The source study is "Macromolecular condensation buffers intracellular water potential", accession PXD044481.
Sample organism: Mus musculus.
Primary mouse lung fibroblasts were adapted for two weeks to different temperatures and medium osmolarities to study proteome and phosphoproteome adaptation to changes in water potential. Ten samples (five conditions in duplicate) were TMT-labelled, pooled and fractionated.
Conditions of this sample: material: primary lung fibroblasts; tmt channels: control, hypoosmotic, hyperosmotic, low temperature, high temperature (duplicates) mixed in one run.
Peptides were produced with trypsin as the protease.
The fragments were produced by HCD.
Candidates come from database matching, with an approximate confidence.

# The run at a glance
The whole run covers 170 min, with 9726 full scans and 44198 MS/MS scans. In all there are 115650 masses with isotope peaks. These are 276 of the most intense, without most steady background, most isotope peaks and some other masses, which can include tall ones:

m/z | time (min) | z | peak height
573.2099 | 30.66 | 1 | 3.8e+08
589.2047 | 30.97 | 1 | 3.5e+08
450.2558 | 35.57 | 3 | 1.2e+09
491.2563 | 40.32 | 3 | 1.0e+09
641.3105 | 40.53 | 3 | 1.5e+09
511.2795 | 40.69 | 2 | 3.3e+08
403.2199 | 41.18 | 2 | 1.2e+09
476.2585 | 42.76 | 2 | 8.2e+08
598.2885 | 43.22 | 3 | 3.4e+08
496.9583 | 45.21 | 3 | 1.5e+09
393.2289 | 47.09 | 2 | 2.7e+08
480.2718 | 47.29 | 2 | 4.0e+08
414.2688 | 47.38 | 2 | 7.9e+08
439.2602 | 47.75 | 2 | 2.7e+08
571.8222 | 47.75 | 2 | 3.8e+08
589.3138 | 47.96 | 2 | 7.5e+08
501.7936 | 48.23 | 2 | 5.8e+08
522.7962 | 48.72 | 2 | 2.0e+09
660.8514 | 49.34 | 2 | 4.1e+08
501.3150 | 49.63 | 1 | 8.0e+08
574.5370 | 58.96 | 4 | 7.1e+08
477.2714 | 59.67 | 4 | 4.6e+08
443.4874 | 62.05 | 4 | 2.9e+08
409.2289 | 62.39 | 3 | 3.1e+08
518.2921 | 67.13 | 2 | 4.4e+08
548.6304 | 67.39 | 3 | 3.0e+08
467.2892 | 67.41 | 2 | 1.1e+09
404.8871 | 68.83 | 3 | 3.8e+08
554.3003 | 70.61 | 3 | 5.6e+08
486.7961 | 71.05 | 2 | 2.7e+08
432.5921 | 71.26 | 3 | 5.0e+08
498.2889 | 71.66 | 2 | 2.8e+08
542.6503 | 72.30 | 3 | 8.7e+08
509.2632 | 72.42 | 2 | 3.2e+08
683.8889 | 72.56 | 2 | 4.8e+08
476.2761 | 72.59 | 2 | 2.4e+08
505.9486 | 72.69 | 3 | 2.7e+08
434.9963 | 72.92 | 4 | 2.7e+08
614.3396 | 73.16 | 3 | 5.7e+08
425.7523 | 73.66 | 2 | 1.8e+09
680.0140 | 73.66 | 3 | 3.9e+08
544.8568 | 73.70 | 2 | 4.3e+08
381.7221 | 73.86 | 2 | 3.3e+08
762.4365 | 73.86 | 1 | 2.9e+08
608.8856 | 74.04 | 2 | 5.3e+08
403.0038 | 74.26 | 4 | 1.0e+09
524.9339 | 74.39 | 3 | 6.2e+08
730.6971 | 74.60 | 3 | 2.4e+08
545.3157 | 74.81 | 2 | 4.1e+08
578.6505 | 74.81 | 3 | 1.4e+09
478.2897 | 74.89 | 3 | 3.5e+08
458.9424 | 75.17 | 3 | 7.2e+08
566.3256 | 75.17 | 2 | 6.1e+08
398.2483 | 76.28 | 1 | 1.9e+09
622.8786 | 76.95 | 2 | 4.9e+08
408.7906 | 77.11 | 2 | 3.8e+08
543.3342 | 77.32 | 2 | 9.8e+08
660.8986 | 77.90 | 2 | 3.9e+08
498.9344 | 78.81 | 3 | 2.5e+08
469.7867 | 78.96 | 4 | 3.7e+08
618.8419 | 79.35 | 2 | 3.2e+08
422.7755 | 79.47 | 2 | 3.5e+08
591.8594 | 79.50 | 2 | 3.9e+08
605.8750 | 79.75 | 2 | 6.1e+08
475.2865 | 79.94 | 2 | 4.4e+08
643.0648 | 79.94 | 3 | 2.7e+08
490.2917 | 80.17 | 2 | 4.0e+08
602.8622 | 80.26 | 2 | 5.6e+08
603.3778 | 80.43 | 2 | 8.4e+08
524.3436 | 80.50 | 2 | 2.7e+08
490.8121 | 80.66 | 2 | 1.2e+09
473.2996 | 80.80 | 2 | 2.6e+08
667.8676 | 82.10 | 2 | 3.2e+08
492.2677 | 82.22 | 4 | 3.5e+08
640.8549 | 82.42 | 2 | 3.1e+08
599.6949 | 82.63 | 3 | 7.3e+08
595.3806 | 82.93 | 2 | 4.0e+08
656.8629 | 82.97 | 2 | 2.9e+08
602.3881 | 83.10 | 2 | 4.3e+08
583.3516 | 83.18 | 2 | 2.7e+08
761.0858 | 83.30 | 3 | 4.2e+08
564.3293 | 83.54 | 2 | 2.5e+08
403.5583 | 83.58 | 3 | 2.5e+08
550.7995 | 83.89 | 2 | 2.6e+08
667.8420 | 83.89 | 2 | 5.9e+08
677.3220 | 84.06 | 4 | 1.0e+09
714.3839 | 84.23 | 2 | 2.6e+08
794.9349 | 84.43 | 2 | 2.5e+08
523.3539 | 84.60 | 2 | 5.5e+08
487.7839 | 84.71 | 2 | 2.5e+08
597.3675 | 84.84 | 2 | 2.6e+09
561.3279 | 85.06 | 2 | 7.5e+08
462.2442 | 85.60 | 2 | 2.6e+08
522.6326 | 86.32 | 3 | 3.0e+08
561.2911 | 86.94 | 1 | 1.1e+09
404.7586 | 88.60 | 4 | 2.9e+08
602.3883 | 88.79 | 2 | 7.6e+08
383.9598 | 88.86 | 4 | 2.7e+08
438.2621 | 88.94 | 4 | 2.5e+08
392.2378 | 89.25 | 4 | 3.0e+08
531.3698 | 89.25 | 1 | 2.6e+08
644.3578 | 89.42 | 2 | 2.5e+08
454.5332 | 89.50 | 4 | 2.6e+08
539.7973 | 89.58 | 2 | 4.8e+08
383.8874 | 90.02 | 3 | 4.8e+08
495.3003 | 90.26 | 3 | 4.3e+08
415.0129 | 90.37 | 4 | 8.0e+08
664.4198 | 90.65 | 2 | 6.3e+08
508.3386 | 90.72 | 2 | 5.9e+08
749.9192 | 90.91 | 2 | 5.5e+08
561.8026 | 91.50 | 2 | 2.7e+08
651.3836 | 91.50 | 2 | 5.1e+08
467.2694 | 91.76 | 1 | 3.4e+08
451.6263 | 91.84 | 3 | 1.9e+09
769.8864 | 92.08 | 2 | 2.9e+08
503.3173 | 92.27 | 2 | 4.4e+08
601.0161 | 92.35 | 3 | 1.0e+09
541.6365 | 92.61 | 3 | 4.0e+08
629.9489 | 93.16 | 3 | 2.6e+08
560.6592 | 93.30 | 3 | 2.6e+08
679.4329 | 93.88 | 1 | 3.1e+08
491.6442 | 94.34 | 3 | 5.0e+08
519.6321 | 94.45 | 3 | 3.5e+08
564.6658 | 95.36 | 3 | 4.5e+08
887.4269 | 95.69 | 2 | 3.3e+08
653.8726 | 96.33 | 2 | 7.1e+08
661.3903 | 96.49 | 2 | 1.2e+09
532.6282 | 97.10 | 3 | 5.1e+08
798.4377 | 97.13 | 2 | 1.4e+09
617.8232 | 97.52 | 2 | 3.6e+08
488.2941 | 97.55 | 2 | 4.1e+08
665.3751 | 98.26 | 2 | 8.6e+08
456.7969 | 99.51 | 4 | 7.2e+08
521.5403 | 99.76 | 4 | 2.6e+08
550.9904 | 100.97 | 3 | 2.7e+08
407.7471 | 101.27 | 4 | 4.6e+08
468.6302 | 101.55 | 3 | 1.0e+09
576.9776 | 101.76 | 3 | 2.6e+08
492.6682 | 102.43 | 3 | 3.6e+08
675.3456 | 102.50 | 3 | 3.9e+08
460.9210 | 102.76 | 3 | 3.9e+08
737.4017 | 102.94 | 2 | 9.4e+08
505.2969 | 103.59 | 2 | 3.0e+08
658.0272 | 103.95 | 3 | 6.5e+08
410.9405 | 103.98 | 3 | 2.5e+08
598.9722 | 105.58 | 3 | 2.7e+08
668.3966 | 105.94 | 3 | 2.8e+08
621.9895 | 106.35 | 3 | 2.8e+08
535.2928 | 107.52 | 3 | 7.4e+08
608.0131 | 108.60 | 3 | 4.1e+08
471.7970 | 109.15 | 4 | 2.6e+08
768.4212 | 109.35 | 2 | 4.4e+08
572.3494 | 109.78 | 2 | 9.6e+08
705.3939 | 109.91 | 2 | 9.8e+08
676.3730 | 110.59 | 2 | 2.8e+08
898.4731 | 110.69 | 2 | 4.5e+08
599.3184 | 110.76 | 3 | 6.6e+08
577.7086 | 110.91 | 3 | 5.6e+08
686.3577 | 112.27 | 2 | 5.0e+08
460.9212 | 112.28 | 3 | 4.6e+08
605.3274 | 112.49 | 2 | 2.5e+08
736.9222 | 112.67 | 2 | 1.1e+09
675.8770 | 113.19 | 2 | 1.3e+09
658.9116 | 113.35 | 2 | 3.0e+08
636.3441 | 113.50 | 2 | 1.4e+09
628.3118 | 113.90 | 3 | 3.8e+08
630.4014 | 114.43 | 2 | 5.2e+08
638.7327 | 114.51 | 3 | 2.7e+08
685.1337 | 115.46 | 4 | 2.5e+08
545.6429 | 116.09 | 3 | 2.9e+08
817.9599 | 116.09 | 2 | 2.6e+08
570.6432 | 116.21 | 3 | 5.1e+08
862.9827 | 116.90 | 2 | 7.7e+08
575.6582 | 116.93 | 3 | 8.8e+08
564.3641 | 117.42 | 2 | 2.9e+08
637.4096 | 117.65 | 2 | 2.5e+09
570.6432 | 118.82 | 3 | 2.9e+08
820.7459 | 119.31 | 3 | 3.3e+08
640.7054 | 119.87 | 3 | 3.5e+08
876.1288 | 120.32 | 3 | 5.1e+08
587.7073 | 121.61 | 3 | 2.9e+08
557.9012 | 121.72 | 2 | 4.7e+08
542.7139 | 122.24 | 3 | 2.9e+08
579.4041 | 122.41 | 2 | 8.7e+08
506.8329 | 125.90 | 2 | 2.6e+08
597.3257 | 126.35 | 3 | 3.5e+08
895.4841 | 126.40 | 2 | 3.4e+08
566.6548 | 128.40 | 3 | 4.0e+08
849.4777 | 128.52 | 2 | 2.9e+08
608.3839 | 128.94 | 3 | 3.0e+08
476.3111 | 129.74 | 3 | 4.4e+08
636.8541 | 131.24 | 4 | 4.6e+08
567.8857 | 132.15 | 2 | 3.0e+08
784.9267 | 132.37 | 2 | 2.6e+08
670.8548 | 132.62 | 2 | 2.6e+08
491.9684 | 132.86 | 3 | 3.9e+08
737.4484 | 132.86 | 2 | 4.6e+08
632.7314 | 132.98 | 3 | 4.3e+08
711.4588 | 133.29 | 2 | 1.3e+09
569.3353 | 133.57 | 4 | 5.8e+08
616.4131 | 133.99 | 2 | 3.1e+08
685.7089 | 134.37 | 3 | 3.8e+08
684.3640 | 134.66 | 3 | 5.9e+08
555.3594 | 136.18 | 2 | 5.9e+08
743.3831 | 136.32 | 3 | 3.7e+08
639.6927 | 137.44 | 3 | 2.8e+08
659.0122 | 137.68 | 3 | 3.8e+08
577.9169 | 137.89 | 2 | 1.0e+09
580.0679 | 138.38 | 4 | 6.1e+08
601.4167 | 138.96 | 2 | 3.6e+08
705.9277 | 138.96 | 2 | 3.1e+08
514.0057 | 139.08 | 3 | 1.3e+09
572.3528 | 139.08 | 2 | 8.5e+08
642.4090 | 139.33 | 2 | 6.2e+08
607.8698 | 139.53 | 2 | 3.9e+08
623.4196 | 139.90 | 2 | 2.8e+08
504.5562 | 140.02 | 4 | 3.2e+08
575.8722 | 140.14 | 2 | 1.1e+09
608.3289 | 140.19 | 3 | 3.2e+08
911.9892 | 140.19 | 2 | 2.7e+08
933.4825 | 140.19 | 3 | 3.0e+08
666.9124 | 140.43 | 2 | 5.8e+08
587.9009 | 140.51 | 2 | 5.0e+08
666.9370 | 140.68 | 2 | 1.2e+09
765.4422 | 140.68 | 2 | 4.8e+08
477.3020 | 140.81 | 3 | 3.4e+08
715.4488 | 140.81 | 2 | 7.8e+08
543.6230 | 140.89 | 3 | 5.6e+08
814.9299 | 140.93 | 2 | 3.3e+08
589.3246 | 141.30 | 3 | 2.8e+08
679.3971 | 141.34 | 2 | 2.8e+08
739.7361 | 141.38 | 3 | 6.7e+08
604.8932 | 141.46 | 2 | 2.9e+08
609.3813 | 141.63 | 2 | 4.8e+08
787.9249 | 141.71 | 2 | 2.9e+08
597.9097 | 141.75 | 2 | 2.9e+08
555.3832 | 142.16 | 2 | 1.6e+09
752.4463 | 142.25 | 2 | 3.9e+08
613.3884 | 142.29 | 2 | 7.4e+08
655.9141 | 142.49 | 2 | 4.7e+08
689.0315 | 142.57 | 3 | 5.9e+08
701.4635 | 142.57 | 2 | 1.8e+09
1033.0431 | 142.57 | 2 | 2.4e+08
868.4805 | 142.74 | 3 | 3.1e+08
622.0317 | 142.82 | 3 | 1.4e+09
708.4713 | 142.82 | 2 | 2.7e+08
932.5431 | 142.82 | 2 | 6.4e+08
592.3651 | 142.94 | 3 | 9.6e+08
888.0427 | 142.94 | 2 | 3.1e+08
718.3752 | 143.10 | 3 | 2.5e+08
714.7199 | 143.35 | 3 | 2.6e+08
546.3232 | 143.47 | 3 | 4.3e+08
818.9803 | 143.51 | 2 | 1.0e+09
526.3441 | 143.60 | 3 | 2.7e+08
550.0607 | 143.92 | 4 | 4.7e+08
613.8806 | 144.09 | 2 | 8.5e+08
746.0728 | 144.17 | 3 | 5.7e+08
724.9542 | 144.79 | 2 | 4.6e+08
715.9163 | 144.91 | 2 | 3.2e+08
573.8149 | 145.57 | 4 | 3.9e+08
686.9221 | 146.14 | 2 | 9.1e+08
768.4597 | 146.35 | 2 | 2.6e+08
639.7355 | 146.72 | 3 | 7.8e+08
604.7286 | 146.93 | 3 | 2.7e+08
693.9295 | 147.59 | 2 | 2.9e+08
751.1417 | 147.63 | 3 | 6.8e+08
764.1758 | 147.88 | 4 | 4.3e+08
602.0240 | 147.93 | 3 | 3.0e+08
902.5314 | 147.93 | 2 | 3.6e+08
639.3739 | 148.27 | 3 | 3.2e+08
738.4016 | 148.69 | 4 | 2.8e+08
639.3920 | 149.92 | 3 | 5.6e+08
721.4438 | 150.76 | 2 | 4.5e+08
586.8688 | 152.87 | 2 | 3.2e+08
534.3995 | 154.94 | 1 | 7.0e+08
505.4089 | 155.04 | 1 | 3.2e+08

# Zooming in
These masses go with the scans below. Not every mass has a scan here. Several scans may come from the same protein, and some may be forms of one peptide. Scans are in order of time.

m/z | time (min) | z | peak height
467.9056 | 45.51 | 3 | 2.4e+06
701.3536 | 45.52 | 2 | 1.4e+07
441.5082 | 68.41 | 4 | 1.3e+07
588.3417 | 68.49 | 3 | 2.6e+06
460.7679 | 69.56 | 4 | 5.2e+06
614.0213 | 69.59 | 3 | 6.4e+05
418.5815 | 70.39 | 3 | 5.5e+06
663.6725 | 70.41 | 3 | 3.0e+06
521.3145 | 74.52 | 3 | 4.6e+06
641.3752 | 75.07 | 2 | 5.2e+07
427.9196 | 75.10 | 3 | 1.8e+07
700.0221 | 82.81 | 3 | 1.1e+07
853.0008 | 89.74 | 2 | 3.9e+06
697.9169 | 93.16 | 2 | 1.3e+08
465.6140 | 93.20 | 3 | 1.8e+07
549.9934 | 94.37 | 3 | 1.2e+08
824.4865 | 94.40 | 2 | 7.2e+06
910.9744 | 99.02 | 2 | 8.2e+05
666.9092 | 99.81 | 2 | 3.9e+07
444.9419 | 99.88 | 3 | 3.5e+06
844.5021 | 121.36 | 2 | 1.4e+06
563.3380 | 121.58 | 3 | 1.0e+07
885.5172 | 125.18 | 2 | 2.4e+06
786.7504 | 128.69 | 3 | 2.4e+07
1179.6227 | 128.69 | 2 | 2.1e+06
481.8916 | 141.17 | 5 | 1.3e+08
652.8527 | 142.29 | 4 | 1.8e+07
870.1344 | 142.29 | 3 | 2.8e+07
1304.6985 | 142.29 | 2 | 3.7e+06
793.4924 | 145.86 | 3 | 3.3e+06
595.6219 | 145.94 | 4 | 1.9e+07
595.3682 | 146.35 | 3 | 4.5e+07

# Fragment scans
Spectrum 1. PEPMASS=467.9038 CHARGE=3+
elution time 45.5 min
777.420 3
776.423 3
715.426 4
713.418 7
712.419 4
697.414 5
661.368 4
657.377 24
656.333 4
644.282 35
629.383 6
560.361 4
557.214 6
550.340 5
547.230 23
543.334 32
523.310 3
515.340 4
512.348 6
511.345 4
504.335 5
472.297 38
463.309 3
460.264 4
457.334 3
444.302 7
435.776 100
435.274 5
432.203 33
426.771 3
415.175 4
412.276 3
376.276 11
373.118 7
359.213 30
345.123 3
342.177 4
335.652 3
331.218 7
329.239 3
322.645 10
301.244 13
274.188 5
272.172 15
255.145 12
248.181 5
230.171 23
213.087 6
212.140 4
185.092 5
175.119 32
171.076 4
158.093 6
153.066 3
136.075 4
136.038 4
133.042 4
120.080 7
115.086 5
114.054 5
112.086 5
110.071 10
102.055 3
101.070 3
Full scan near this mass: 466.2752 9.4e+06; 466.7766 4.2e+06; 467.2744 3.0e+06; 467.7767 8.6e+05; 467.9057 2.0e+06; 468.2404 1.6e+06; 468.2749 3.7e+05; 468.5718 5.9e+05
Rank 1: [+229.1629]-ELANTPDC[+57.0215]PR
Confidence: 99%
Source protein: Phosphatidylinositol transfer protein beta isoform (Pitpnb, P53811)
Labelled peaks: 102.055 imm. E | 112.086 imm. R-NH3 | 133.042 imm. C(cam) | 158.093 y1-NH3 | 175.119 y1 | 185.092 PD-CO internal | 213.087 PD internal | 230.171 intact tag | 255.145 y2-NH3 | 272.172 y2 | 322.645 y5 2+ | 331.218 a1 | 359.213 b1 | 373.118 PDC[+57.0215] internal | 415.175 y3-NH3 | 432.203 y3 | 444.302 a2 | 472.297 b2 | 515.340 a3 | 543.334 b3 | 547.230 y4 | 629.383 a4 | 644.282 y5 | 657.377 b4

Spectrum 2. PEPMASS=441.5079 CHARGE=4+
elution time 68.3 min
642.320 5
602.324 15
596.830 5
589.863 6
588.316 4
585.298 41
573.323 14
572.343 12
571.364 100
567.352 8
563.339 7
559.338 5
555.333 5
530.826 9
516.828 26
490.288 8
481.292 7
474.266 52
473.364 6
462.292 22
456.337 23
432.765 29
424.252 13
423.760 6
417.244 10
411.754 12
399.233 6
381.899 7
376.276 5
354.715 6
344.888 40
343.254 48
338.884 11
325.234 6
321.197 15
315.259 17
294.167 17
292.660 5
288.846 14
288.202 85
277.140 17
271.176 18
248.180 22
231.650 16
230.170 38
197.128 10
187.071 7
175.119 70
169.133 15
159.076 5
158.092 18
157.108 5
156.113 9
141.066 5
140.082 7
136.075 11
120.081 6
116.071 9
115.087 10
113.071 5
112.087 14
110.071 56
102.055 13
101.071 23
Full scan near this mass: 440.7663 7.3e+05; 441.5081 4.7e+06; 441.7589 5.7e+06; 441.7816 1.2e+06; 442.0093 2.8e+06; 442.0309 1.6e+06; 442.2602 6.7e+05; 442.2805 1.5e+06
Rank 1: [+229.1629]-LLDHRPVTQGEIR
Confidence: 99%
Source protein: Biogenesis of lysosome-related organelles complex 1 subunit 5 (Bloc1s5, Q8R015)
Labelled peaks: 101.071 imm. Q | 102.055 imm. E | 110.071 imm. H | 112.087 imm. R-NH3 | 157.108 y1-H2O | 158.092 y1-NH3 | 159.076 GE-CO internal | 169.133 PV-CO internal | 175.119 y1 | 187.071 GE internal | 197.128 PV internal | 230.170 intact tag | 271.176 y2-NH3 | 288.202 y2 | 288.846 b5 3+ | 292.660 y5-H2O 2+ | 294.167 HR internal | 315.259 a1 | 321.197 b6 3+ | 343.254 b1 | 354.715 b4 2+ | 399.233 y3-H2O | 417.244 y3 | 423.760 b5-H2O 2+ | 424.252 b5-NH3 2+ | 432.765 b5 2+ | 456.337 b2 | 474.266 y4 | 481.292 b6 2+ | 490.288 HRPV internal | 530.826 b7 2+ | 571.364 b3 | 572.343 b8-H2O 2+ | 585.298 y5-NH3 | 588.316 y10-NH3 2+ | 596.830 y10 2+ | 602.324 y5

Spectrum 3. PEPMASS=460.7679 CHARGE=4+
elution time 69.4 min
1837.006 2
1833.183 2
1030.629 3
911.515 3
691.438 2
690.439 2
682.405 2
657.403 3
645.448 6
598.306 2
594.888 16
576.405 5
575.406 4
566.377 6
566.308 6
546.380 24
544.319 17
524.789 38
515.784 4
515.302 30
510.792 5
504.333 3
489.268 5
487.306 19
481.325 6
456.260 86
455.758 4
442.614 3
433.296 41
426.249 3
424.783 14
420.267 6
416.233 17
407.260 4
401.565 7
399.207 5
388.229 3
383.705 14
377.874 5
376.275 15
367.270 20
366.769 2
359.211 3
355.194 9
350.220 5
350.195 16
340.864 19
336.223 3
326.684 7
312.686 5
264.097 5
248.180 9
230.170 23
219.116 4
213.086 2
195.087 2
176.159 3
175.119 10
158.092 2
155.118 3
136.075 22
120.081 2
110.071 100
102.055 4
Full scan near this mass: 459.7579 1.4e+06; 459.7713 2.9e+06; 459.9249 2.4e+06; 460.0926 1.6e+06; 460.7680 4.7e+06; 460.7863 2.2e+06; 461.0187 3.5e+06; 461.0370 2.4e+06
Rank 1: [+229.1629]-LRAEPDHM[+15.9949]VLGK[+229.1629]
Confidence: 99%
Source protein: Isoleucine--tRNA ligase, cytoplasmic (Iars1, Q8BU30)
Labelled peaks: 102.055 imm. E | 110.071 imm. H | 213.086 PD internal | 230.170 intact tag | 350.195 b7 3+ | 350.220 b4 2+ | 376.275 y1 | 388.229 y5-NH3 2+ | 399.207 b8 3+ | 433.296 y2 | 456.260 b6 2+ | 515.784 b7-H2O 2+ | 524.789 b7 2+ | 546.380 y3 | 598.306 b8 2+ | 645.448 y4 | 682.405 b4-NH3 | 911.515 b6

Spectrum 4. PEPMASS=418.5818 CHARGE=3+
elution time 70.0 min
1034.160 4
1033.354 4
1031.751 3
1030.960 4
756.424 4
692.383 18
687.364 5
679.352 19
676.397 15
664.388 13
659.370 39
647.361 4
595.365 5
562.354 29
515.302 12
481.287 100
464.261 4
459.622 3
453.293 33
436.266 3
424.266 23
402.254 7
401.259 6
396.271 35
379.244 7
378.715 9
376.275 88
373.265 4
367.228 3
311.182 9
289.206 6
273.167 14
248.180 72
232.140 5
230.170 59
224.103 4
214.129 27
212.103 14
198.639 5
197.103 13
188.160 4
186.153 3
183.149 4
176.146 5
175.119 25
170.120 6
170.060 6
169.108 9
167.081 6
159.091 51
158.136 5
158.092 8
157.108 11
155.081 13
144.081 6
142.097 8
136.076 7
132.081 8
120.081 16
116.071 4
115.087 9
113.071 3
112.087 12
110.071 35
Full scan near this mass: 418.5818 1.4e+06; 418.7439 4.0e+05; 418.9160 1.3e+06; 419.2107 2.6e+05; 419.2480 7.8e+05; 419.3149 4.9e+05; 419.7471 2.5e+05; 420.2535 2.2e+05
Rank 1: RGPLGPNWK[+229.1629]
Confidence: 99%
Source protein: Phosphatidylinositol transfer protein beta isoform (Pitpnb, P53811) (or a close relative)
Labelled peaks: 112.087 imm. R-NH3 | 155.081 GP internal | 159.091 imm. W | 197.103 b2-NH3 | 212.103 PN internal | 214.129 b2 | 230.170 intact tag | 232.140 b5-H2O 2+ | 273.167 y2-NH3 2+ | 311.182 b3 | 376.275 y1 | 378.715 y4-NH3 2+ | 396.271 a4 | 424.266 b4 | 453.293 a5 | 464.261 b5-NH3 | 481.287 b5 | 562.354 y2 | 659.370 y3-NH3 | 664.388 a7 | 676.397 y3 | 692.383 b7 | 756.424 y4-NH3

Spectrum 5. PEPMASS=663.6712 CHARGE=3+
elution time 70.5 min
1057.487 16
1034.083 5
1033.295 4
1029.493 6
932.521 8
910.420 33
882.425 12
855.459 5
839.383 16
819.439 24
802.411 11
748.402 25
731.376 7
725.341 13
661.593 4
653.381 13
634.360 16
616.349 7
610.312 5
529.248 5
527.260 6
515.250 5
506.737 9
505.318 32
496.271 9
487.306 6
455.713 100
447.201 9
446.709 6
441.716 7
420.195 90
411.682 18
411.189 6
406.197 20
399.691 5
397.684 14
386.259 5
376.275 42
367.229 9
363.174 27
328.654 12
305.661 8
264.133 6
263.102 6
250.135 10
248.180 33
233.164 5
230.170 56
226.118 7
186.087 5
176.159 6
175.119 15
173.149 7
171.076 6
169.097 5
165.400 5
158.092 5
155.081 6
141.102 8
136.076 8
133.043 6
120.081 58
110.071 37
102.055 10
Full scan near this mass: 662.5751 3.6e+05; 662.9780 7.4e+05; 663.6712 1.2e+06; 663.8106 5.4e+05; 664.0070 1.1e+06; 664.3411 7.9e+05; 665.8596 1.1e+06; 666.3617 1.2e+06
Rank 1: [+229.1629]-HENDNAFLANEEK[+229.1629]
Confidence: 99%
Source protein: Sacsin (Sacs, Q9JLC8)
Labelled peaks: 102.055 imm. E | 110.071 imm. H | 120.081 imm. F | 158.092 NA-CO internal | 186.087 NA internal | 230.170 intact tag | 305.661 b3 2+ | 363.174 b4 2+ | 367.229 b1 | 376.275 y1 | 411.189 b5-H2O 2+ | 411.682 b5-NH3 2+ | 420.195 b5 2+ | 446.709 b6-H2O 2+ | 447.201 b6-NH3 2+ | 455.713 b6 2+ | 487.306 y2-H2O | 496.271 b2 | 505.318 y2 | 529.248 b7 2+ | 610.312 b3 | 616.349 y3-H2O | 634.360 y3 | 725.341 b4 | 731.376 y4-NH3 | 748.402 y4 | 802.411 y5-NH3 | 819.439 y5 | 839.383 b5 | 882.425 a6 | 910.420 b6 | 932.521 y6 | 1029.493 a7 | 1057.487 b7

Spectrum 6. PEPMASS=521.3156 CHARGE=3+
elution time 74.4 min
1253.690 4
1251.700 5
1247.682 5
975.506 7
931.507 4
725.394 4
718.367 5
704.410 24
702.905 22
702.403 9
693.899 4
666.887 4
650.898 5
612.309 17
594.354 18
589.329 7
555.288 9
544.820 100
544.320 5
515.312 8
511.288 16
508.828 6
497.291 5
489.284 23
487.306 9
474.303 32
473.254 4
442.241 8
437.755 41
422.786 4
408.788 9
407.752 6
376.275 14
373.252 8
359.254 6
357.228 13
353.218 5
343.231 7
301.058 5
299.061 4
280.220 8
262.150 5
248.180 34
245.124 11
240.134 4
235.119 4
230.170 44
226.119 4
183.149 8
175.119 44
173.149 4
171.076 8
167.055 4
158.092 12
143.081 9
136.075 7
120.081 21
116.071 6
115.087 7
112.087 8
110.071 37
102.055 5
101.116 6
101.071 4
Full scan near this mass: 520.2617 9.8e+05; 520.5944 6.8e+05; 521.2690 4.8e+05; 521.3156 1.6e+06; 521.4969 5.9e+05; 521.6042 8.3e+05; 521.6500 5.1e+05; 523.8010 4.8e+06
Rank 1: [+229.1629]-K[+229.1629]GTVEDVISR
Confidence: 99%
Source protein: NF-kappa-B-repressing factor (Nkrf, Q8BY02)
Labelled peaks: 102.055 imm. E | 112.087 imm. R-NH3 | 158.092 y1-NH3 | 175.119 y1 | 230.170 intact tag | 245.124 y2-NH3 | 262.150 y2 | 373.252 b3 2+ | 422.786 b4 2+ | 474.303 y4 | 487.306 b5 2+ | 515.312 precursor-H2O 3+ | 544.820 b6 2+ | 589.329 y5 | 594.354 b7 2+ | 650.898 b8 2+ | 718.367 y6 | 975.506 y9

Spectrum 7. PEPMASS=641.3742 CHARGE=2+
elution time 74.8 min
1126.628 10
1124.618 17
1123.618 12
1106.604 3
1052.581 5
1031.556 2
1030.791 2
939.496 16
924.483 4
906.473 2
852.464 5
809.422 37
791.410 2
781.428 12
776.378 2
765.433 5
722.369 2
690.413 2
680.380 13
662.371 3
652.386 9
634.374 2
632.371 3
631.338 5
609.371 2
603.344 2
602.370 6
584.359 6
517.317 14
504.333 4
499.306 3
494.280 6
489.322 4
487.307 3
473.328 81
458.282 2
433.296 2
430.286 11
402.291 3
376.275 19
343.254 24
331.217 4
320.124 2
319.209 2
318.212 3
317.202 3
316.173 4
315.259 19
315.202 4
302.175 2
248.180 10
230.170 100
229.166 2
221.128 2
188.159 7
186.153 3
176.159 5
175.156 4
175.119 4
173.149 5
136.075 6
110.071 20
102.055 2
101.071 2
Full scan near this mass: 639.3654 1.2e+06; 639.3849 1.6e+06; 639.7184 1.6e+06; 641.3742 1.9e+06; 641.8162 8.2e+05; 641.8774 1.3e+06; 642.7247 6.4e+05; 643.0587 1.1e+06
Rank 1: [+229.1629]-LSSYEPK[+229.1629]
Confidence: 99%
Source protein: Inhibitor of nuclear factor kappa-B kinase-interacting protein (Ikbip, Q9DBZ1)
Labelled peaks: 102.055 imm. E | 136.075 imm. Y | 230.170 intact tag | 315.259 a1 | 343.254 b1 | 376.275 y1 | 402.291 a2 | 430.286 b2 | 473.328 y2 | 489.322 a3 | 499.306 b3-H2O | 517.317 b3 | 584.359 y3-H2O | 602.370 y3 | 632.371 precursor-H2O 2+ | 652.386 a4 | 662.371 b4-H2O | 680.380 b4 | 765.433 y4 | 781.428 a5 | 791.410 b5-H2O | 809.422 b5 | 852.464 y5 | 906.473 b6 | 939.496 y6

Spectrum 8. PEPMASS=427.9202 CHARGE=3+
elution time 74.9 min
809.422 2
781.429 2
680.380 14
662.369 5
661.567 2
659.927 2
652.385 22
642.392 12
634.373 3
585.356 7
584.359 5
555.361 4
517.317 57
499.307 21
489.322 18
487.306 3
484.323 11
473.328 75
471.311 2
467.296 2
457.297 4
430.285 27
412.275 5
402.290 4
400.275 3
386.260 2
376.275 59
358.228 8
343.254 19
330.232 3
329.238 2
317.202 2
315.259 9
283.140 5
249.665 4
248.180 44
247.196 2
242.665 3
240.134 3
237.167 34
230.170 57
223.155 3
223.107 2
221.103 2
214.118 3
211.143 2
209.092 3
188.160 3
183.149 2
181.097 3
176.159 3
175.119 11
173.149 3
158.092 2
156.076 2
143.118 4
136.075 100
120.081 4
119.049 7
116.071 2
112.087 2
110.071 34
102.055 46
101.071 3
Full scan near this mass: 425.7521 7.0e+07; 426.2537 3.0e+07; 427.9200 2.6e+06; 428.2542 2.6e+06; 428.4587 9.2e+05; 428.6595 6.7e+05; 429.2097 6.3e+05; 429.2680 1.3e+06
Same neutral mass as scan 7, in a different charge state and at about the same time. Recurring here: that scan's b1, b2, b3, b4, b5, y1 and y2.
Rank 1: [+229.1629]-LSSYEPK[+229.1629]
Confidence: 99%
Source protein: Inhibitor of nuclear factor kappa-B kinase-interacting protein (Ikbip, Q9DBZ1)
Labelled peaks: 102.055 imm. E | 136.075 imm. Y | 230.170 intact tag | 237.167 y2 2+ | 315.259 a1 | 343.254 b1 | 376.275 y1 | 402.290 a2 | 412.275 b2-H2O | 430.285 b2 | 473.328 y2 | 489.322 a3 | 499.307 b3-H2O | 517.317 b3 | 584.359 y3-H2O | 652.385 a4 | 662.369 b4-H2O | 680.380 b4 | 781.429 a5 | 809.422 b5

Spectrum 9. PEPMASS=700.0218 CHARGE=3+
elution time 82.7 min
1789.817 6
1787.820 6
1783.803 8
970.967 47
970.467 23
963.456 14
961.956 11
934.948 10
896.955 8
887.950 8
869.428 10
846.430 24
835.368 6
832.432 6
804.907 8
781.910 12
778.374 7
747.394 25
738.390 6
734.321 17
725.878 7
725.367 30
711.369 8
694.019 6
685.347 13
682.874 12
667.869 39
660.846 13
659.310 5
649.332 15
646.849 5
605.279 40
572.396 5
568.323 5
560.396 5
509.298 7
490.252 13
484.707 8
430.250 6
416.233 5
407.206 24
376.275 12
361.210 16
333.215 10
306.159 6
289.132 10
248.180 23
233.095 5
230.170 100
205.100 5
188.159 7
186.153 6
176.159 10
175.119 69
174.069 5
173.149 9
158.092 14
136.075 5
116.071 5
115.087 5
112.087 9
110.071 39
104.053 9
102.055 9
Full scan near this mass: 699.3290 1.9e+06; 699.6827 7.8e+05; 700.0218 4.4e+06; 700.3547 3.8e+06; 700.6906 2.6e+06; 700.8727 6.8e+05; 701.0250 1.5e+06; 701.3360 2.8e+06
Rank 1: [+229.1629]-MEDETQK[+229.1629]ELETMR
Confidence: 99%
Source protein: Phosphatidylinositol transfer protein beta isoform (Pitpnb, P53811)
Labelled peaks: 102.055 imm. E | 104.053 imm. M | 112.087 imm. R-NH3 | 158.092 y1-NH3 | 175.119 y1 | 205.100 TM-CO internal | 230.170 intact tag | 233.095 TM internal | 289.132 y2-NH3 | 306.159 y2 | 333.215 a1 | 361.210 b1 | 407.206 y3 | 490.252 b2 | 568.323 y7 2+ | 605.279 b3 | 649.332 y5 | 660.846 b7 2+ | 682.874 y9 2+ | 694.019 precursor-H2O 3+ | 725.367 b8 2+ | 734.321 b4 | 738.390 y10-H2O 2+ | 747.394 y10 2+ | 778.374 y6 | 781.910 b9 2+ | 804.907 y11 2+ | 835.368 b5 | 846.430 b10 2+ | 869.428 y12 2+ | 887.950 b11-H2O 2+ | 896.955 b11 2+

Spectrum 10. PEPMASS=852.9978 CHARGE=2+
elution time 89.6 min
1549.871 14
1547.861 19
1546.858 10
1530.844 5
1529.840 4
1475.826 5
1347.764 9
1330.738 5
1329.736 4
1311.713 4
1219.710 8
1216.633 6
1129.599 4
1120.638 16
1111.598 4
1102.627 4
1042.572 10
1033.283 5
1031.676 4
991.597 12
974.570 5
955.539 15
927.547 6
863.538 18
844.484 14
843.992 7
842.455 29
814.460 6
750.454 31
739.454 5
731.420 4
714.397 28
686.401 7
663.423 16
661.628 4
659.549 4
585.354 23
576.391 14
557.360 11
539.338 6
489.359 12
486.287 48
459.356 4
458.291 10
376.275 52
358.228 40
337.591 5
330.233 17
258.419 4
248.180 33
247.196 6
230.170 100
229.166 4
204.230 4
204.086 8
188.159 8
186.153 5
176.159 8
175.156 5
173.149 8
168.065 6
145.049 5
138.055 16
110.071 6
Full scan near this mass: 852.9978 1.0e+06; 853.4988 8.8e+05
Rank 1: [+229.1629]-QQVEQLSSSLK[+229.1629]
Confidence: 99%
Source protein: Nuclear mitotic apparatus protein 1 (Numa1, E9Q7G0)
Labelled peaks: 230.170 intact tag | 330.233 a1 | 358.228 b1 | 376.275 y1 | 458.291 a2 | 486.287 b2 | 489.359 y2 | 557.360 a3 | 576.391 y3 | 585.354 b3 | 663.423 y4 | 686.401 a4 | 714.397 b4 | 750.454 y5 | 814.460 a5 | 842.455 b5 | 843.992 precursor-H2O 2+ | 844.484 precursor-NH3 2+ | 863.538 y6 | 927.547 a6 | 955.539 b6 | 974.570 y7-NH3 | 991.597 y7 | 1042.572 b7 | 1102.627 y8-H2O | 1111.598 b8-H2O | 1120.638 y8 | 1129.599 b8 | 1216.633 b9 | 1219.710 y9 | 1311.713 b10-H2O | 1330.738 y10-NH3 | 1347.764 y10

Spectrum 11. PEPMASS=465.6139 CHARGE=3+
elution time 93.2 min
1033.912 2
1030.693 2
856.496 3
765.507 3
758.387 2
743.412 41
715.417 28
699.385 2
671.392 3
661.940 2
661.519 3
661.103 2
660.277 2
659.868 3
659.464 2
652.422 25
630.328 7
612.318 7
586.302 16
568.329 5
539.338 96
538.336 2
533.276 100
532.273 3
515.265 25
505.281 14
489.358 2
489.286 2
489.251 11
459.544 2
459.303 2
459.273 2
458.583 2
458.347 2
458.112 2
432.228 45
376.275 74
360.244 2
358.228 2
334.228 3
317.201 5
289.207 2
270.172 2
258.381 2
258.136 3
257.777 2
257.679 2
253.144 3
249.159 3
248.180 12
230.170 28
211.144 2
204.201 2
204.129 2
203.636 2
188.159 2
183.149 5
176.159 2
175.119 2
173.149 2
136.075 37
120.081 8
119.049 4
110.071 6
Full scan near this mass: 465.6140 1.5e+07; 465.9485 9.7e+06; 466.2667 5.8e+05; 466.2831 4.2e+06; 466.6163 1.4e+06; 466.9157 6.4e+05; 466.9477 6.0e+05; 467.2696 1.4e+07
Rank 1: [+229.1629]-SDTPLIYK[+229.1629]
Confidence: 99%
Source protein: Isoleucine--tRNA ligase, cytoplasmic (Iars1, Q8BU30)
Labelled peaks: 136.075 imm. Y | 183.149 PL-CO internal | 211.144 PL internal | 230.170 intact tag | 270.172 y2 2+ | 289.207 a1 | 317.201 b1 | 376.275 y1 | 432.228 b2 | 505.281 a3 | 515.265 b3-H2O | 533.276 b3 | 539.338 y2 | 612.318 b4-H2O | 630.328 b4 | 652.422 y3 | 715.417 a5 | 743.412 b5 | 765.507 y4 | 856.496 b6

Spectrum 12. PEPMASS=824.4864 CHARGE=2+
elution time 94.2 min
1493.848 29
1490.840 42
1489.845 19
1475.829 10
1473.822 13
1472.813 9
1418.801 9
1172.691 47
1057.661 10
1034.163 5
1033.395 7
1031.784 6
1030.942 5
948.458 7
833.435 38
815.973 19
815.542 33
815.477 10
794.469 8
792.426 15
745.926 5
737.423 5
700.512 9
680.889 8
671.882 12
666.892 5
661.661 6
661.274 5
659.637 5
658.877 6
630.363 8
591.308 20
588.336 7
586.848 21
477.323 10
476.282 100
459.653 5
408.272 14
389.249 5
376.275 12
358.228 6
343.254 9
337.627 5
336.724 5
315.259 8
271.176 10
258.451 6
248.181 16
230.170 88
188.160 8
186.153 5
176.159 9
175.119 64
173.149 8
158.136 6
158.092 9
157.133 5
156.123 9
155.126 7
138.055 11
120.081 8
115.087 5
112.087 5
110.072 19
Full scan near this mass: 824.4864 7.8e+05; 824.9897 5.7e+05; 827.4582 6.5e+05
Rank 1: [+229.1629]-LK[+229.1629]DLEDSTLR
Confidence: 99%
Source protein: Inhibitor of nuclear factor kappa-B kinase-interacting protein (Ikbip, Q9DBZ1)
Labelled peaks: 112.087 imm. R-NH3 | 158.092 y1-NH3 | 175.119 y1 | 230.170 intact tag | 271.176 y2-NH3 | 315.259 a1 | 343.254 b1 | 389.249 y3 | 476.282 y4 | 586.848 b6 2+ | 591.308 y5 | 630.363 b7 2+ | 671.882 b8-H2O 2+ | 680.889 b8 2+ | 700.512 b2 | 737.423 b9 2+ | 815.477 precursor-H2O 2+ | 815.542 b3 | 815.973 precursor-NH3 2+ | 833.435 y7 | 948.458 y8 | 1057.661 b5 | 1172.691 b6

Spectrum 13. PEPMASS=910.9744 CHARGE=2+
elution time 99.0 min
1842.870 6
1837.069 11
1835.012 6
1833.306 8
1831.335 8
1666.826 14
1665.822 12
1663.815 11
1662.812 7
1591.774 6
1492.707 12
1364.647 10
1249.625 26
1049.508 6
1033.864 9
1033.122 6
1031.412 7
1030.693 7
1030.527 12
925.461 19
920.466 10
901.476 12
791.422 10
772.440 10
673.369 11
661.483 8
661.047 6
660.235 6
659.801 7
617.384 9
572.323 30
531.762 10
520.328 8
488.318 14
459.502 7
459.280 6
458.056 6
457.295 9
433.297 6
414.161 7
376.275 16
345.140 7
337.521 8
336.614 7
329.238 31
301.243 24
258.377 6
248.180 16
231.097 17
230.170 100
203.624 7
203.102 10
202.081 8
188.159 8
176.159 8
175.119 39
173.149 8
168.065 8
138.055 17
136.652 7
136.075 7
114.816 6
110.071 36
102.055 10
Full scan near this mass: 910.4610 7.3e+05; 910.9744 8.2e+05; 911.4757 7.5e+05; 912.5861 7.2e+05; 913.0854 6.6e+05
Rank 1: [+229.1629]-VQDTVEESSESILR
Confidence: 99%
Source protein: Tyrosine-protein phosphatase non-receptor type 2 (Ptpn2, Q06180)
Labelled peaks: 102.055 imm. E | 175.119 y1 | 230.170 intact tag | 301.243 a1 | 329.238 b1 | 345.140 QDT internal | 457.295 b2 | 488.318 y4 | 572.323 b3 | 673.369 b4 | 772.440 b5 | 791.422 y7 | 901.476 b6 | 920.466 y8 | 1030.527 b7 | 1049.508 y9 | 1249.625 y11 | 1364.647 y12 | 1492.707 y13

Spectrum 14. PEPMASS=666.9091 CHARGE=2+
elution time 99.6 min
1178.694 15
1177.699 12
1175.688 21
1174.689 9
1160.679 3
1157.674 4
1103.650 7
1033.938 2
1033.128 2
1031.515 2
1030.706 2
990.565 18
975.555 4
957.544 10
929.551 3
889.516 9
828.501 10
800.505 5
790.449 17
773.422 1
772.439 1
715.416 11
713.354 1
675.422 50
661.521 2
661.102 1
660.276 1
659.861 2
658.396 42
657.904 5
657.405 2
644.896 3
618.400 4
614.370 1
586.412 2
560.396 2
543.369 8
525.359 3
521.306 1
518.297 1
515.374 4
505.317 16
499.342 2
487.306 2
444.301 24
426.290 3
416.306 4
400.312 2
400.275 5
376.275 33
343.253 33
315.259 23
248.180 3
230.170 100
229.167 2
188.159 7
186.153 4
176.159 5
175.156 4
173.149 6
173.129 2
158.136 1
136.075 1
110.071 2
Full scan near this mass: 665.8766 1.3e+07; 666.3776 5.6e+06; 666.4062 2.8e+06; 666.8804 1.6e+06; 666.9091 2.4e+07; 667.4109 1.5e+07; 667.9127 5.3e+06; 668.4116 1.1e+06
Rank 1: [+229.1629]-LTVDGLEK[+229.1629]
Confidence: 99%
Source protein: Microtubule-associated protein RP/EB family member 3 (Mapre3, Q6PER3)
Labelled peaks: 230.170 intact tag | 315.259 a1 | 343.253 b1 | 376.275 y1 | 416.306 a2 | 426.290 b2-H2O | 444.301 b2 | 487.306 y2-H2O | 505.317 y2 | 515.374 a3 | 525.359 b3-H2O | 543.369 b3 | 618.400 y3 | 657.904 precursor-H2O 2+ | 658.396 b4 | 675.422 y4 | 715.416 b5 | 772.439 y5-H2O | 773.422 y5-NH3 | 790.449 y5 | 800.505 a6 | 828.501 b6 | 889.516 y6 | 929.551 a7 | 957.544 b7 | 990.565 y7

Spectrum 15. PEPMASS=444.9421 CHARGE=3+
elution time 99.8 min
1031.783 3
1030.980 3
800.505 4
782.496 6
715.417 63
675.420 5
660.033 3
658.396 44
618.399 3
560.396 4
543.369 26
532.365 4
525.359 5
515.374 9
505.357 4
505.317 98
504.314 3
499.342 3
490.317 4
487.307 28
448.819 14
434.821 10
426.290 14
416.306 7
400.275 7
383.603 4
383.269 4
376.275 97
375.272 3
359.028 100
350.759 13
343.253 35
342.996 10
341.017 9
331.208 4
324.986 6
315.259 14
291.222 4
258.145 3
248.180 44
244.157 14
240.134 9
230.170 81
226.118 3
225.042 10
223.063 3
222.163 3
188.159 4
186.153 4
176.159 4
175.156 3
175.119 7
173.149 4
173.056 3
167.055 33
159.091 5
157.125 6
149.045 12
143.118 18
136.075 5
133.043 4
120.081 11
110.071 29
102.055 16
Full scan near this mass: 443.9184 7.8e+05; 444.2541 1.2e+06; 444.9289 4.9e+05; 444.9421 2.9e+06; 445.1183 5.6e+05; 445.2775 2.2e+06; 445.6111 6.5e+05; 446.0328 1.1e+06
Same neutral mass as scan 14, at another charge and at about the same time. Shared peaks include that scan's b1, b3, b4, b5, y1, y2, y3 and y4.
Rank 1: [+229.1629]-LTVDGLEK[+229.1629]
Confidence: 99%
Source protein: Microtubule-associated protein RP/EB family member 3 (Mapre3, Q6PER3)
Labelled peaks: 102.055 imm. E | 173.056 DG internal | 230.170 intact tag | 244.157 y2-H2O 2+ | 315.259 a1 | 343.253 b1 | 376.275 y1 | 416.306 a2 | 426.290 b2-H2O | 487.307 y2-H2O | 505.317 y2 | 515.374 a3 | 525.359 b3-H2O | 543.369 b3 | 618.399 y3 | 658.396 b4 | 675.420 y4 | 715.417 b5

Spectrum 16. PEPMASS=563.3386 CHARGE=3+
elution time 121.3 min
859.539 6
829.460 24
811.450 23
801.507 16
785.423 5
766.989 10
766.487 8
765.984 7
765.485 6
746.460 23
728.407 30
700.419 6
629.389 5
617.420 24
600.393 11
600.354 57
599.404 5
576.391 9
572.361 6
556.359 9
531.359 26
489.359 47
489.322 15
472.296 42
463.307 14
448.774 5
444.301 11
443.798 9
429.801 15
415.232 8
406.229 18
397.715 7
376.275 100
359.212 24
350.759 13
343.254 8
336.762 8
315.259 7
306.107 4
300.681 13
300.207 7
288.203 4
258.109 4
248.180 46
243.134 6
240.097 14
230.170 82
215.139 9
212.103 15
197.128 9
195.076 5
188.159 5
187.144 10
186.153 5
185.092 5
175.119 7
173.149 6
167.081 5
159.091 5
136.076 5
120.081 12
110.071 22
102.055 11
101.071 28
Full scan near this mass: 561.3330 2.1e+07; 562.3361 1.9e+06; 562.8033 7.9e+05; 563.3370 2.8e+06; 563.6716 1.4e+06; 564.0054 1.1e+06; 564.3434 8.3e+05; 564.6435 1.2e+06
Rank 1: [+229.1629]-ELQQTLEQLK[+229.1629]
Confidence: 99%
Source protein: Nuclear mitotic apparatus protein 1 (Numa1, E9Q7G0)
Labelled peaks: 101.071 imm. Q | 102.055 imm. E | 187.144 TL-CO internal | 197.128 TL-H2O internal | 215.139 TL internal | 230.170 intact tag | 240.097 EQ-H2O internal | 243.134 LE internal | 258.109 EQ internal | 359.212 b1 | 376.275 y1 | 444.301 a2 | 472.296 b2 | 489.359 y2 | 572.361 a3 | 599.404 y3-H2O | 600.354 b3 | 600.393 y3-NH3 | 617.420 y3 | 700.419 a4 | 728.407 b4 | 746.460 y4 | 811.450 b5-H2O | 829.460 b5 | 859.539 y5

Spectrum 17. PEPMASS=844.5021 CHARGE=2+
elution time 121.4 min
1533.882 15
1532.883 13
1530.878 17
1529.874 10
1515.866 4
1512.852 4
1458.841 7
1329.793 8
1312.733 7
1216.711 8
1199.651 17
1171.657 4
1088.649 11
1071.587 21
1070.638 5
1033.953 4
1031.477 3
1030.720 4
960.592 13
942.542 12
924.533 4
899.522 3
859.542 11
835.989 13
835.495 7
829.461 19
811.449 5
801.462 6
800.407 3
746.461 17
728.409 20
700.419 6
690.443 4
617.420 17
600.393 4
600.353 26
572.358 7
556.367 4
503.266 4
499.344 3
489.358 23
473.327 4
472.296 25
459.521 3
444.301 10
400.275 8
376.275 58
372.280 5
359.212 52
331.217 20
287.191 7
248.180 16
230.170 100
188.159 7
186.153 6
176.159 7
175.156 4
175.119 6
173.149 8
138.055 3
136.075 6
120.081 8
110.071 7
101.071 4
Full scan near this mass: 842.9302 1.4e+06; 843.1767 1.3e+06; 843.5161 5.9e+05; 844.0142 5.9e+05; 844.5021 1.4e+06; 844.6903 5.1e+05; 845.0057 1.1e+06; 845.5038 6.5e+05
The same neutral mass as scan 16, at another charge and at about the same time. Shared peaks include that scan's b3, b4, b5, y1, y2, y3, y4 and y5.
Rank 1: [+229.1629]-ELQQTLEQLK[+229.1629]
Confidence: 99%
Source protein: Nuclear mitotic apparatus protein 1 (Numa1, E9Q7G0)
Labelled peaks: 101.071 imm. Q | 230.170 intact tag | 331.217 a1 | 359.212 b1 | 376.275 y1 | 444.301 a2 | 472.296 b2 | 489.358 y2 | 572.358 a3 | 600.353 b3 | 600.393 y3-NH3 | 617.420 y3 | 700.419 a4 | 728.409 b4 | 746.461 y4 | 801.462 a5 | 811.449 b5-H2O | 829.461 b5 | 835.495 precursor-H2O 2+ | 835.989 precursor-NH3 2+ | 859.542 y5 | 924.533 b6-H2O | 942.542 b6 | 960.592 y6 | 1070.638 y7-H2O | 1071.587 b7 | 1088.649 y7 | 1171.657 a8 | 1199.651 b8 | 1216.711 y8 | 1312.733 b9 | 1329.793 y9

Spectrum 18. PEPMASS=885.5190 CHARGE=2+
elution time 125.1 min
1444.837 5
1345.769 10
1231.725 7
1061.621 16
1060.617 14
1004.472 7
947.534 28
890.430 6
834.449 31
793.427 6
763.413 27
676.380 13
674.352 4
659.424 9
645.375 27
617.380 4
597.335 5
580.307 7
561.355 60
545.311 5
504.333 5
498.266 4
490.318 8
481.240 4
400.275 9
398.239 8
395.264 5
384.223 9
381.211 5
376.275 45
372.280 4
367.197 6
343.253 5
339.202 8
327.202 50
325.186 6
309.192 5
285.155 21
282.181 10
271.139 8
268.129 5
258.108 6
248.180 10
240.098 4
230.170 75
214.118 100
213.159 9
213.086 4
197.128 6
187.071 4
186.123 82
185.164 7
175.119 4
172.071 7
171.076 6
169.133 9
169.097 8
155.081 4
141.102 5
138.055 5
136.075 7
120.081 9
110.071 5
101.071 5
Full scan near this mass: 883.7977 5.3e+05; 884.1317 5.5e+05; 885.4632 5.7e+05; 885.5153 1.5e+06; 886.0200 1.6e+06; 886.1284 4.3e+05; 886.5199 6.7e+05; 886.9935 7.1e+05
Rank 1: NVIVNGLILASDGQK[+229.1629]
Confidence: 99%
Source protein: Isoleucine--tRNA ligase, cytoplasmic (Iars1, Q8BU30)
Labelled peaks: 101.071 imm. Q | 172.071 NG internal | 185.164 VI-CO internal | 186.123 a2 | 213.159 VI internal | 214.118 b2 | 230.170 intact tag | 271.139 VNG internal | 285.155 NGL internal | 309.192 b3-H2O | 327.202 b3 | 376.275 y1 | 384.223 IVNG internal | 398.239 NGLI internal | 504.333 y2 | 561.355 y3 | 580.307 b6-NH3 | 597.335 b6 | 676.380 y4 | 763.413 y5 | 834.449 y6 | 947.534 y7 | 1060.617 y8 | 1061.621 y8 iso1

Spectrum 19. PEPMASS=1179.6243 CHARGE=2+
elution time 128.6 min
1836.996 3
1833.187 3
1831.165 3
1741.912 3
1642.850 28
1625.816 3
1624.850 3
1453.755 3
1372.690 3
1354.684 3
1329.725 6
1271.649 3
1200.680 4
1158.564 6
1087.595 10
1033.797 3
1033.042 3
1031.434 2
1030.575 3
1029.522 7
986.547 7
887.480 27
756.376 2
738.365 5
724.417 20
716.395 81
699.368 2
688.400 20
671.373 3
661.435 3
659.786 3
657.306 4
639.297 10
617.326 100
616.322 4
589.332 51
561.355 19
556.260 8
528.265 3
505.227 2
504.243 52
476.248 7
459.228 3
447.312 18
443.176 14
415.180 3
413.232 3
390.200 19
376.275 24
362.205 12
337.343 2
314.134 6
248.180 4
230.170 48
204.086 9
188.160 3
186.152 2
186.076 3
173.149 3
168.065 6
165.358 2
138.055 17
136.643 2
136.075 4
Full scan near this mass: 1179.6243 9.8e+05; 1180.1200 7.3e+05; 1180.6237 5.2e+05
Rank 1: [+229.1629]-C[+57.0215]NLVPTDEITVYYNAK[+229.1629]
Confidence: 99%
Source protein: Isoleucine--tRNA ligase, cytoplasmic (Iars1, Q8BU30)
Labelled peaks: 136.075 imm. Y | 230.170 intact tag | 314.134 PTD internal | 362.205 a1 | 376.275 y1 | 390.200 b1 | 443.176 PTDE internal | 447.312 y2 | 476.248 a2 | 504.243 b2 | 556.260 PTDEI internal | 561.355 y3 | 589.332 a3 | 617.326 b3 | 657.306 PTDEIT internal | 688.400 a4 | 699.368 b4-NH3 | 716.395 b4 | 724.417 y4 | 887.480 y5 | 986.547 y6 | 1029.522 b7 | 1087.595 y7 | 1158.564 b8 | 1200.680 y8 | 1271.649 b9 | 1329.725 y9 | 1354.684 b10-H2O | 1372.690 b10 | 1453.755 b11-H2O | 1624.850 y12-H2O | 1625.816 y12-NH3 | 1642.850 y12 | 1741.912 y13 | 1836.996 y14-H2O

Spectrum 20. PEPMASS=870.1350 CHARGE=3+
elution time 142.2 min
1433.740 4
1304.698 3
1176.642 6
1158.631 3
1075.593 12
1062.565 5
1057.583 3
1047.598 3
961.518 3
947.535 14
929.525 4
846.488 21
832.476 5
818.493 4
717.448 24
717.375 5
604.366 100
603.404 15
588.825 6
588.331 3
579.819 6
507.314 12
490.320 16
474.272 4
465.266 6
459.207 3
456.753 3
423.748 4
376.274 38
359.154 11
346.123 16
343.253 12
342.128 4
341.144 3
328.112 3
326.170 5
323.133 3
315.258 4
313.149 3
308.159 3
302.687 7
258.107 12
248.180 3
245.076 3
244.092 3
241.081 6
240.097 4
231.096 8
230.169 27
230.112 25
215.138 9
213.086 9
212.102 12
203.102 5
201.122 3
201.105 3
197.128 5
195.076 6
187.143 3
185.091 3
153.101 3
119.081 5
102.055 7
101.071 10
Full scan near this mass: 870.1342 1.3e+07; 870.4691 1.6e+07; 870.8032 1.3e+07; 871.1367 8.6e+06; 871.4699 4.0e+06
Rank 1: [+229.1629]-LFLNETQTQEITEDIPMK[+229.1629]
Confidence: 99%
Source protein: Isoleucine--tRNA ligase, cytoplasmic (Iars1, Q8BU30)
Labelled peaks: 101.071 imm. Q | 102.055 imm. E | 187.143 IT-CO internal | 197.128 IT-H2O internal | 203.102 ET-CO internal | 212.102 TQ-H2O internal | 213.086 ET-H2O internal | 215.138 IT internal | 230.112 TQ internal | 230.169 intact tag | 231.096 ET internal | 240.097 QE-H2O internal | 244.092 NE internal | 245.076 ED internal | 258.107 QE internal | 302.687 y3 2+ | 315.258 a1 | 326.170 DIP internal | 328.112 TED-H2O internal | 341.144 ETQ-H2O internal | 343.253 b1 | 346.123 TED internal | 359.154 ETQ internal | 376.274 y1 | 459.207 ITED internal | 490.320 b2 | 507.314 y2 | 579.819 y8-NH3 2+ | 588.331 y8 2+ | 603.404 b3 | 604.366 y3 | 717.448 b4 | 818.493 a5 | 832.476 y5 | 846.488 b5 | 929.525 b6-H2O | 947.535 b6 | 961.518 y6 | 1047.598 a7 | 1057.583 b7-H2O | 1062.565 y7 | 1075.593 b7 | 1158.631 b8-H2O | 1176.642 b8 | 1304.698 b9 | 1433.740 b10

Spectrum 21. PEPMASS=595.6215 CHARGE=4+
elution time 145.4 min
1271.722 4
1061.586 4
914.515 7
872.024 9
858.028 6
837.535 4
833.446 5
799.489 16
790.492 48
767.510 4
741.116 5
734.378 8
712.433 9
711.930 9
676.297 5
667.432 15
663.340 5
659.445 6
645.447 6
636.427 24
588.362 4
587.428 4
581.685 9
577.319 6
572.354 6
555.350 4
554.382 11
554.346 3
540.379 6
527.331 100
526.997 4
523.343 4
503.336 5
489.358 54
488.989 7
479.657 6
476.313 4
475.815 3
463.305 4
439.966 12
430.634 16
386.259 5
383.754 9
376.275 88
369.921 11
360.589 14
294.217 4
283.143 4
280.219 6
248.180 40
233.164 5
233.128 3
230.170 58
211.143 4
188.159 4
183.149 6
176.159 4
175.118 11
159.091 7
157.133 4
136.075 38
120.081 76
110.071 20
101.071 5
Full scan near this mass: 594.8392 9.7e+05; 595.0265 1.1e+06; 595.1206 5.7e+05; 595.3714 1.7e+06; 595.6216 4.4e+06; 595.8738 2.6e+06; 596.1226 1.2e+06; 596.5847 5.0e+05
Rank 1: [+229.1629]-K[+229.1629]YK[+229.1629]PLFDYFIK[+229.1629] at M+1
Confidence: 99%
Source protein: Isoleucine--tRNA ligase, cytoplasmic (Iars1, Q8BU30)
Labelled peaks: 120.081 imm. F | 136.075 imm. Y | 183.149 PL-CO internal | 211.143 PL internal | 230.170 intact tag | 294.217 b1 2+ | 369.921 b3 3+ | 376.275 y1 | 439.966 b5 3+ | 488.989 b6 3+ | 489.358 y2 | 527.331 b7 3+ | 554.382 b3 2+ | 581.685 b8 3+ | 587.428 b1 | 636.427 y3 | 659.445 b5 2+ | 790.492 b7 2+ | 799.489 y4 | 872.024 b8 2+ | 914.515 y5 | 1061.586 y6 | 1271.722 y8

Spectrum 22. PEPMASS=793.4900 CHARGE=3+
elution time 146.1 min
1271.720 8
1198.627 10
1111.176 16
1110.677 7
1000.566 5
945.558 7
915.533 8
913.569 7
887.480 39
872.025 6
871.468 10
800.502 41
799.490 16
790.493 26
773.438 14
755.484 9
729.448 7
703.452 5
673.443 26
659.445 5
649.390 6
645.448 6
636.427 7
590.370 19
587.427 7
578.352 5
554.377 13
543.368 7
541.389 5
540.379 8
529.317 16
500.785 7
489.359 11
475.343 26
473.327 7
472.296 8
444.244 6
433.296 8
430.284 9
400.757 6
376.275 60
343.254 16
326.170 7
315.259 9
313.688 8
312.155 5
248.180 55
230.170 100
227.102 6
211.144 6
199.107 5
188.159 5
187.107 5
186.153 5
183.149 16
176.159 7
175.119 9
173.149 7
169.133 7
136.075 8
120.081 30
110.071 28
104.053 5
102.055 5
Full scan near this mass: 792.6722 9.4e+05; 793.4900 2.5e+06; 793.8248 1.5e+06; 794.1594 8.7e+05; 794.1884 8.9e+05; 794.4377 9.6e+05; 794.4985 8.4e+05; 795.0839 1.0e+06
Rank 1: [+229.1629]-K[+229.1629]YK[+229.1629]PLFDYFIK[+229.1629]
Confidence: 99%
Source protein: Isoleucine--tRNA ligase, cytoplasmic (Iars1, Q8BU30)
Labelled peaks: 120.081 imm. F | 136.075 imm. Y | 230.170 intact tag | 376.275 y1 | 489.359 y2 | 554.377 b3 2+ | 587.427 b1 | 636.427 y3 | 659.445 b5 2+ | 790.493 b7 2+ | 799.490 y4 | 872.025 b8 2+ | 945.558 b9 2+ | 1271.720 y8

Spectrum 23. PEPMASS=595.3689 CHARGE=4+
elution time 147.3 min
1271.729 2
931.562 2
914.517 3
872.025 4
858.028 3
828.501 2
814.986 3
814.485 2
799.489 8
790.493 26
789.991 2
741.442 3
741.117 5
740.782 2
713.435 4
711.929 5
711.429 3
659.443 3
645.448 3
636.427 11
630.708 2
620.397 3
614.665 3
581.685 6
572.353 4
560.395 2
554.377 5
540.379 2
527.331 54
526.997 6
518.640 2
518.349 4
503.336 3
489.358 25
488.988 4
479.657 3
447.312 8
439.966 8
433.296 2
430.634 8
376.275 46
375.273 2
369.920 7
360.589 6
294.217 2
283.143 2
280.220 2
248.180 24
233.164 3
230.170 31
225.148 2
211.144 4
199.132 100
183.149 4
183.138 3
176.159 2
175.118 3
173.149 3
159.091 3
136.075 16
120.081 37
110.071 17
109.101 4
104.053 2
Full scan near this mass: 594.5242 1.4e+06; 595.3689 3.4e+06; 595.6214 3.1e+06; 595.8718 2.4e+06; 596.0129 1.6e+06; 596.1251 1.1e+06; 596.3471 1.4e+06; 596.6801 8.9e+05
The same neutral mass as scan 22, at another charge. Shared peaks include scan 22's b5 2+, b7 2+, b8 2+, y1, y2, y3, y4 and y8.
Rank 1: [+229.1629]-K[+229.1629]YK[+229.1629]PLFDYFIK[+229.1629]
Confidence: 99%
Source protein: Isoleucine--tRNA ligase, cytoplasmic (Iars1, Q8BU30)
Labelled peaks: 120.081 imm. F | 136.075 imm. Y | 183.149 PL-CO internal | 211.144 PL internal | 230.170 intact tag | 294.217 b1 2+ | 369.920 b3 3+ | 376.275 y1 | 439.966 b5 3+ | 488.988 b6 3+ | 489.358 y2 | 527.331 b7 3+ | 554.377 b3 2+ | 581.685 b8 3+ | 630.708 b9 3+ | 636.427 y3 | 659.443 b5 2+ | 790.493 b7 2+ | 799.489 y4 | 814.986 y9 2+ | 872.025 b8 2+ | 914.517 y5 | 1271.729 y8

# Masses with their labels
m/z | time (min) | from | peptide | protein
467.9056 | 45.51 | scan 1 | [+229.1629]-ELANTPDC[+57.0215]PR | Pitpnb
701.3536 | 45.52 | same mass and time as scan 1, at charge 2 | [+229.1629]-ELANTPDC[+57.0215]PR | Pitpnb
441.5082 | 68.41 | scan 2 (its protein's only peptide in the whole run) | [+229.1629]-LLDHRPVTQGEIR | Bloc1s5 (rests on one peptide)
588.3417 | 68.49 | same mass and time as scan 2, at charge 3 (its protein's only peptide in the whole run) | [+229.1629]-LLDHRPVTQGEIR | Bloc1s5 (rests on one peptide)
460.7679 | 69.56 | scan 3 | [+229.1629]-LRAEPDHM[+15.9949]VLGK[+229.1629] | Iars1
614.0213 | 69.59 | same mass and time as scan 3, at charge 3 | [+229.1629]-LRAEPDHM[+15.9949]VLGK[+229.1629] | Iars1
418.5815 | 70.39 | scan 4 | RGPLGPNWK[+229.1629] | Pitpnb (or a close relative)
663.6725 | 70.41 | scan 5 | [+229.1629]-HENDNAFLANEEK[+229.1629] | Sacs
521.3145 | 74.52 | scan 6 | [+229.1629]-K[+229.1629]GTVEDVISR | Nkrf
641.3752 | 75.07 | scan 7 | [+229.1629]-LSSYEPK[+229.1629] | Ikbip
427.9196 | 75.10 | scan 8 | [+229.1629]-LSSYEPK[+229.1629] | Ikbip
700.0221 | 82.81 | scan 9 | [+229.1629]-MEDETQK[+229.1629]ELETMR | Pitpnb
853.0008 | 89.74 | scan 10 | [+229.1629]-QQVEQLSSSLK[+229.1629] | Numa1
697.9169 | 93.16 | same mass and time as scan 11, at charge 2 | [+229.1629]-SDTPLIYK[+229.1629] | Iars1
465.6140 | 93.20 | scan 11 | [+229.1629]-SDTPLIYK[+229.1629] | Iars1
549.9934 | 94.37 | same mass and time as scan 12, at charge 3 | [+229.1629]-LK[+229.1629]DLEDSTLR | Ikbip
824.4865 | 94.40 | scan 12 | [+229.1629]-LK[+229.1629]DLEDSTLR | Ikbip
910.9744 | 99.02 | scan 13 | [+229.1629]-VQDTVEESSESILR | Ptpn2
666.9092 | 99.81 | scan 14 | [+229.1629]-LTVDGLEK[+229.1629] | Mapre3
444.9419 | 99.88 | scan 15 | [+229.1629]-LTVDGLEK[+229.1629] | Mapre3
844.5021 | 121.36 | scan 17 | [+229.1629]-ELQQTLEQLK[+229.1629] | Numa1
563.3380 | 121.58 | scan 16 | [+229.1629]-ELQQTLEQLK[+229.1629] | Numa1
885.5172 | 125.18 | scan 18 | NVIVNGLILASDGQK[+229.1629] | Iars1
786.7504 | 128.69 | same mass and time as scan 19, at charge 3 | [+229.1629]-C[+57.0215]NLVPTDEITVYYNAK[+229.1629] | Iars1
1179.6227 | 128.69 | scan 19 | [+229.1629]-C[+57.0215]NLVPTDEITVYYNAK[+229.1629] | Iars1
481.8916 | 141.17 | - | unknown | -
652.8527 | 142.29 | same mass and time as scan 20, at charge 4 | [+229.1629]-LFLNETQTQEITEDIPMK[+229.1629] | Iars1
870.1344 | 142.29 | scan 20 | [+229.1629]-LFLNETQTQEITEDIPMK[+229.1629] | Iars1
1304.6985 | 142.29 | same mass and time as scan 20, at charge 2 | [+229.1629]-LFLNETQTQEITEDIPMK[+229.1629] | Iars1
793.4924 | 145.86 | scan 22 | [+229.1629]-K[+229.1629]YK[+229.1629]PLFDYFIK[+229.1629] | Iars1
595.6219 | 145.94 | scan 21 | [+229.1629]-K[+229.1629]YK[+229.1629]PLFDYFIK[+229.1629] at M+1 | Iars1
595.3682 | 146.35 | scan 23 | [+229.1629]-K[+229.1629]YK[+229.1629]PLFDYFIK[+229.1629] | Iars1

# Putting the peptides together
- Scans 1, 4 and 9: 3 peptides of Phosphatidylinositol transfer protein beta isoform (Pitpnb, P53811). These scans cover residues 170-178, 180-189 and 246-258 of its 271 residues. 1 of the peptides could also come from a close relative.
- Scans 3, 11, 18, 19, 20, 21, 22 and 23: 6 peptides of Isoleucine--tRNA ligase, cytoplasmic (Iars1, Q8BU30). These scans cover residues 288-298, 403-410, 586-600, 892-903, 1001-1016 and 1227-1244 of its 1262 residues.
- Scans 7, 8 and 12: 2 peptides of Inhibitor of nuclear factor kappa-B kinase-interacting protein (Ikbip, Q9DBZ1). These scans cover residues 199-208 and 256-262 of its 373 residues.
- Scans 10, 16 and 17: 2 peptides of Nuclear mitotic apparatus protein 1 (Numa1, E9Q7G0). These scans cover residues 545-555 and 1069-1078 of its 2094 residues.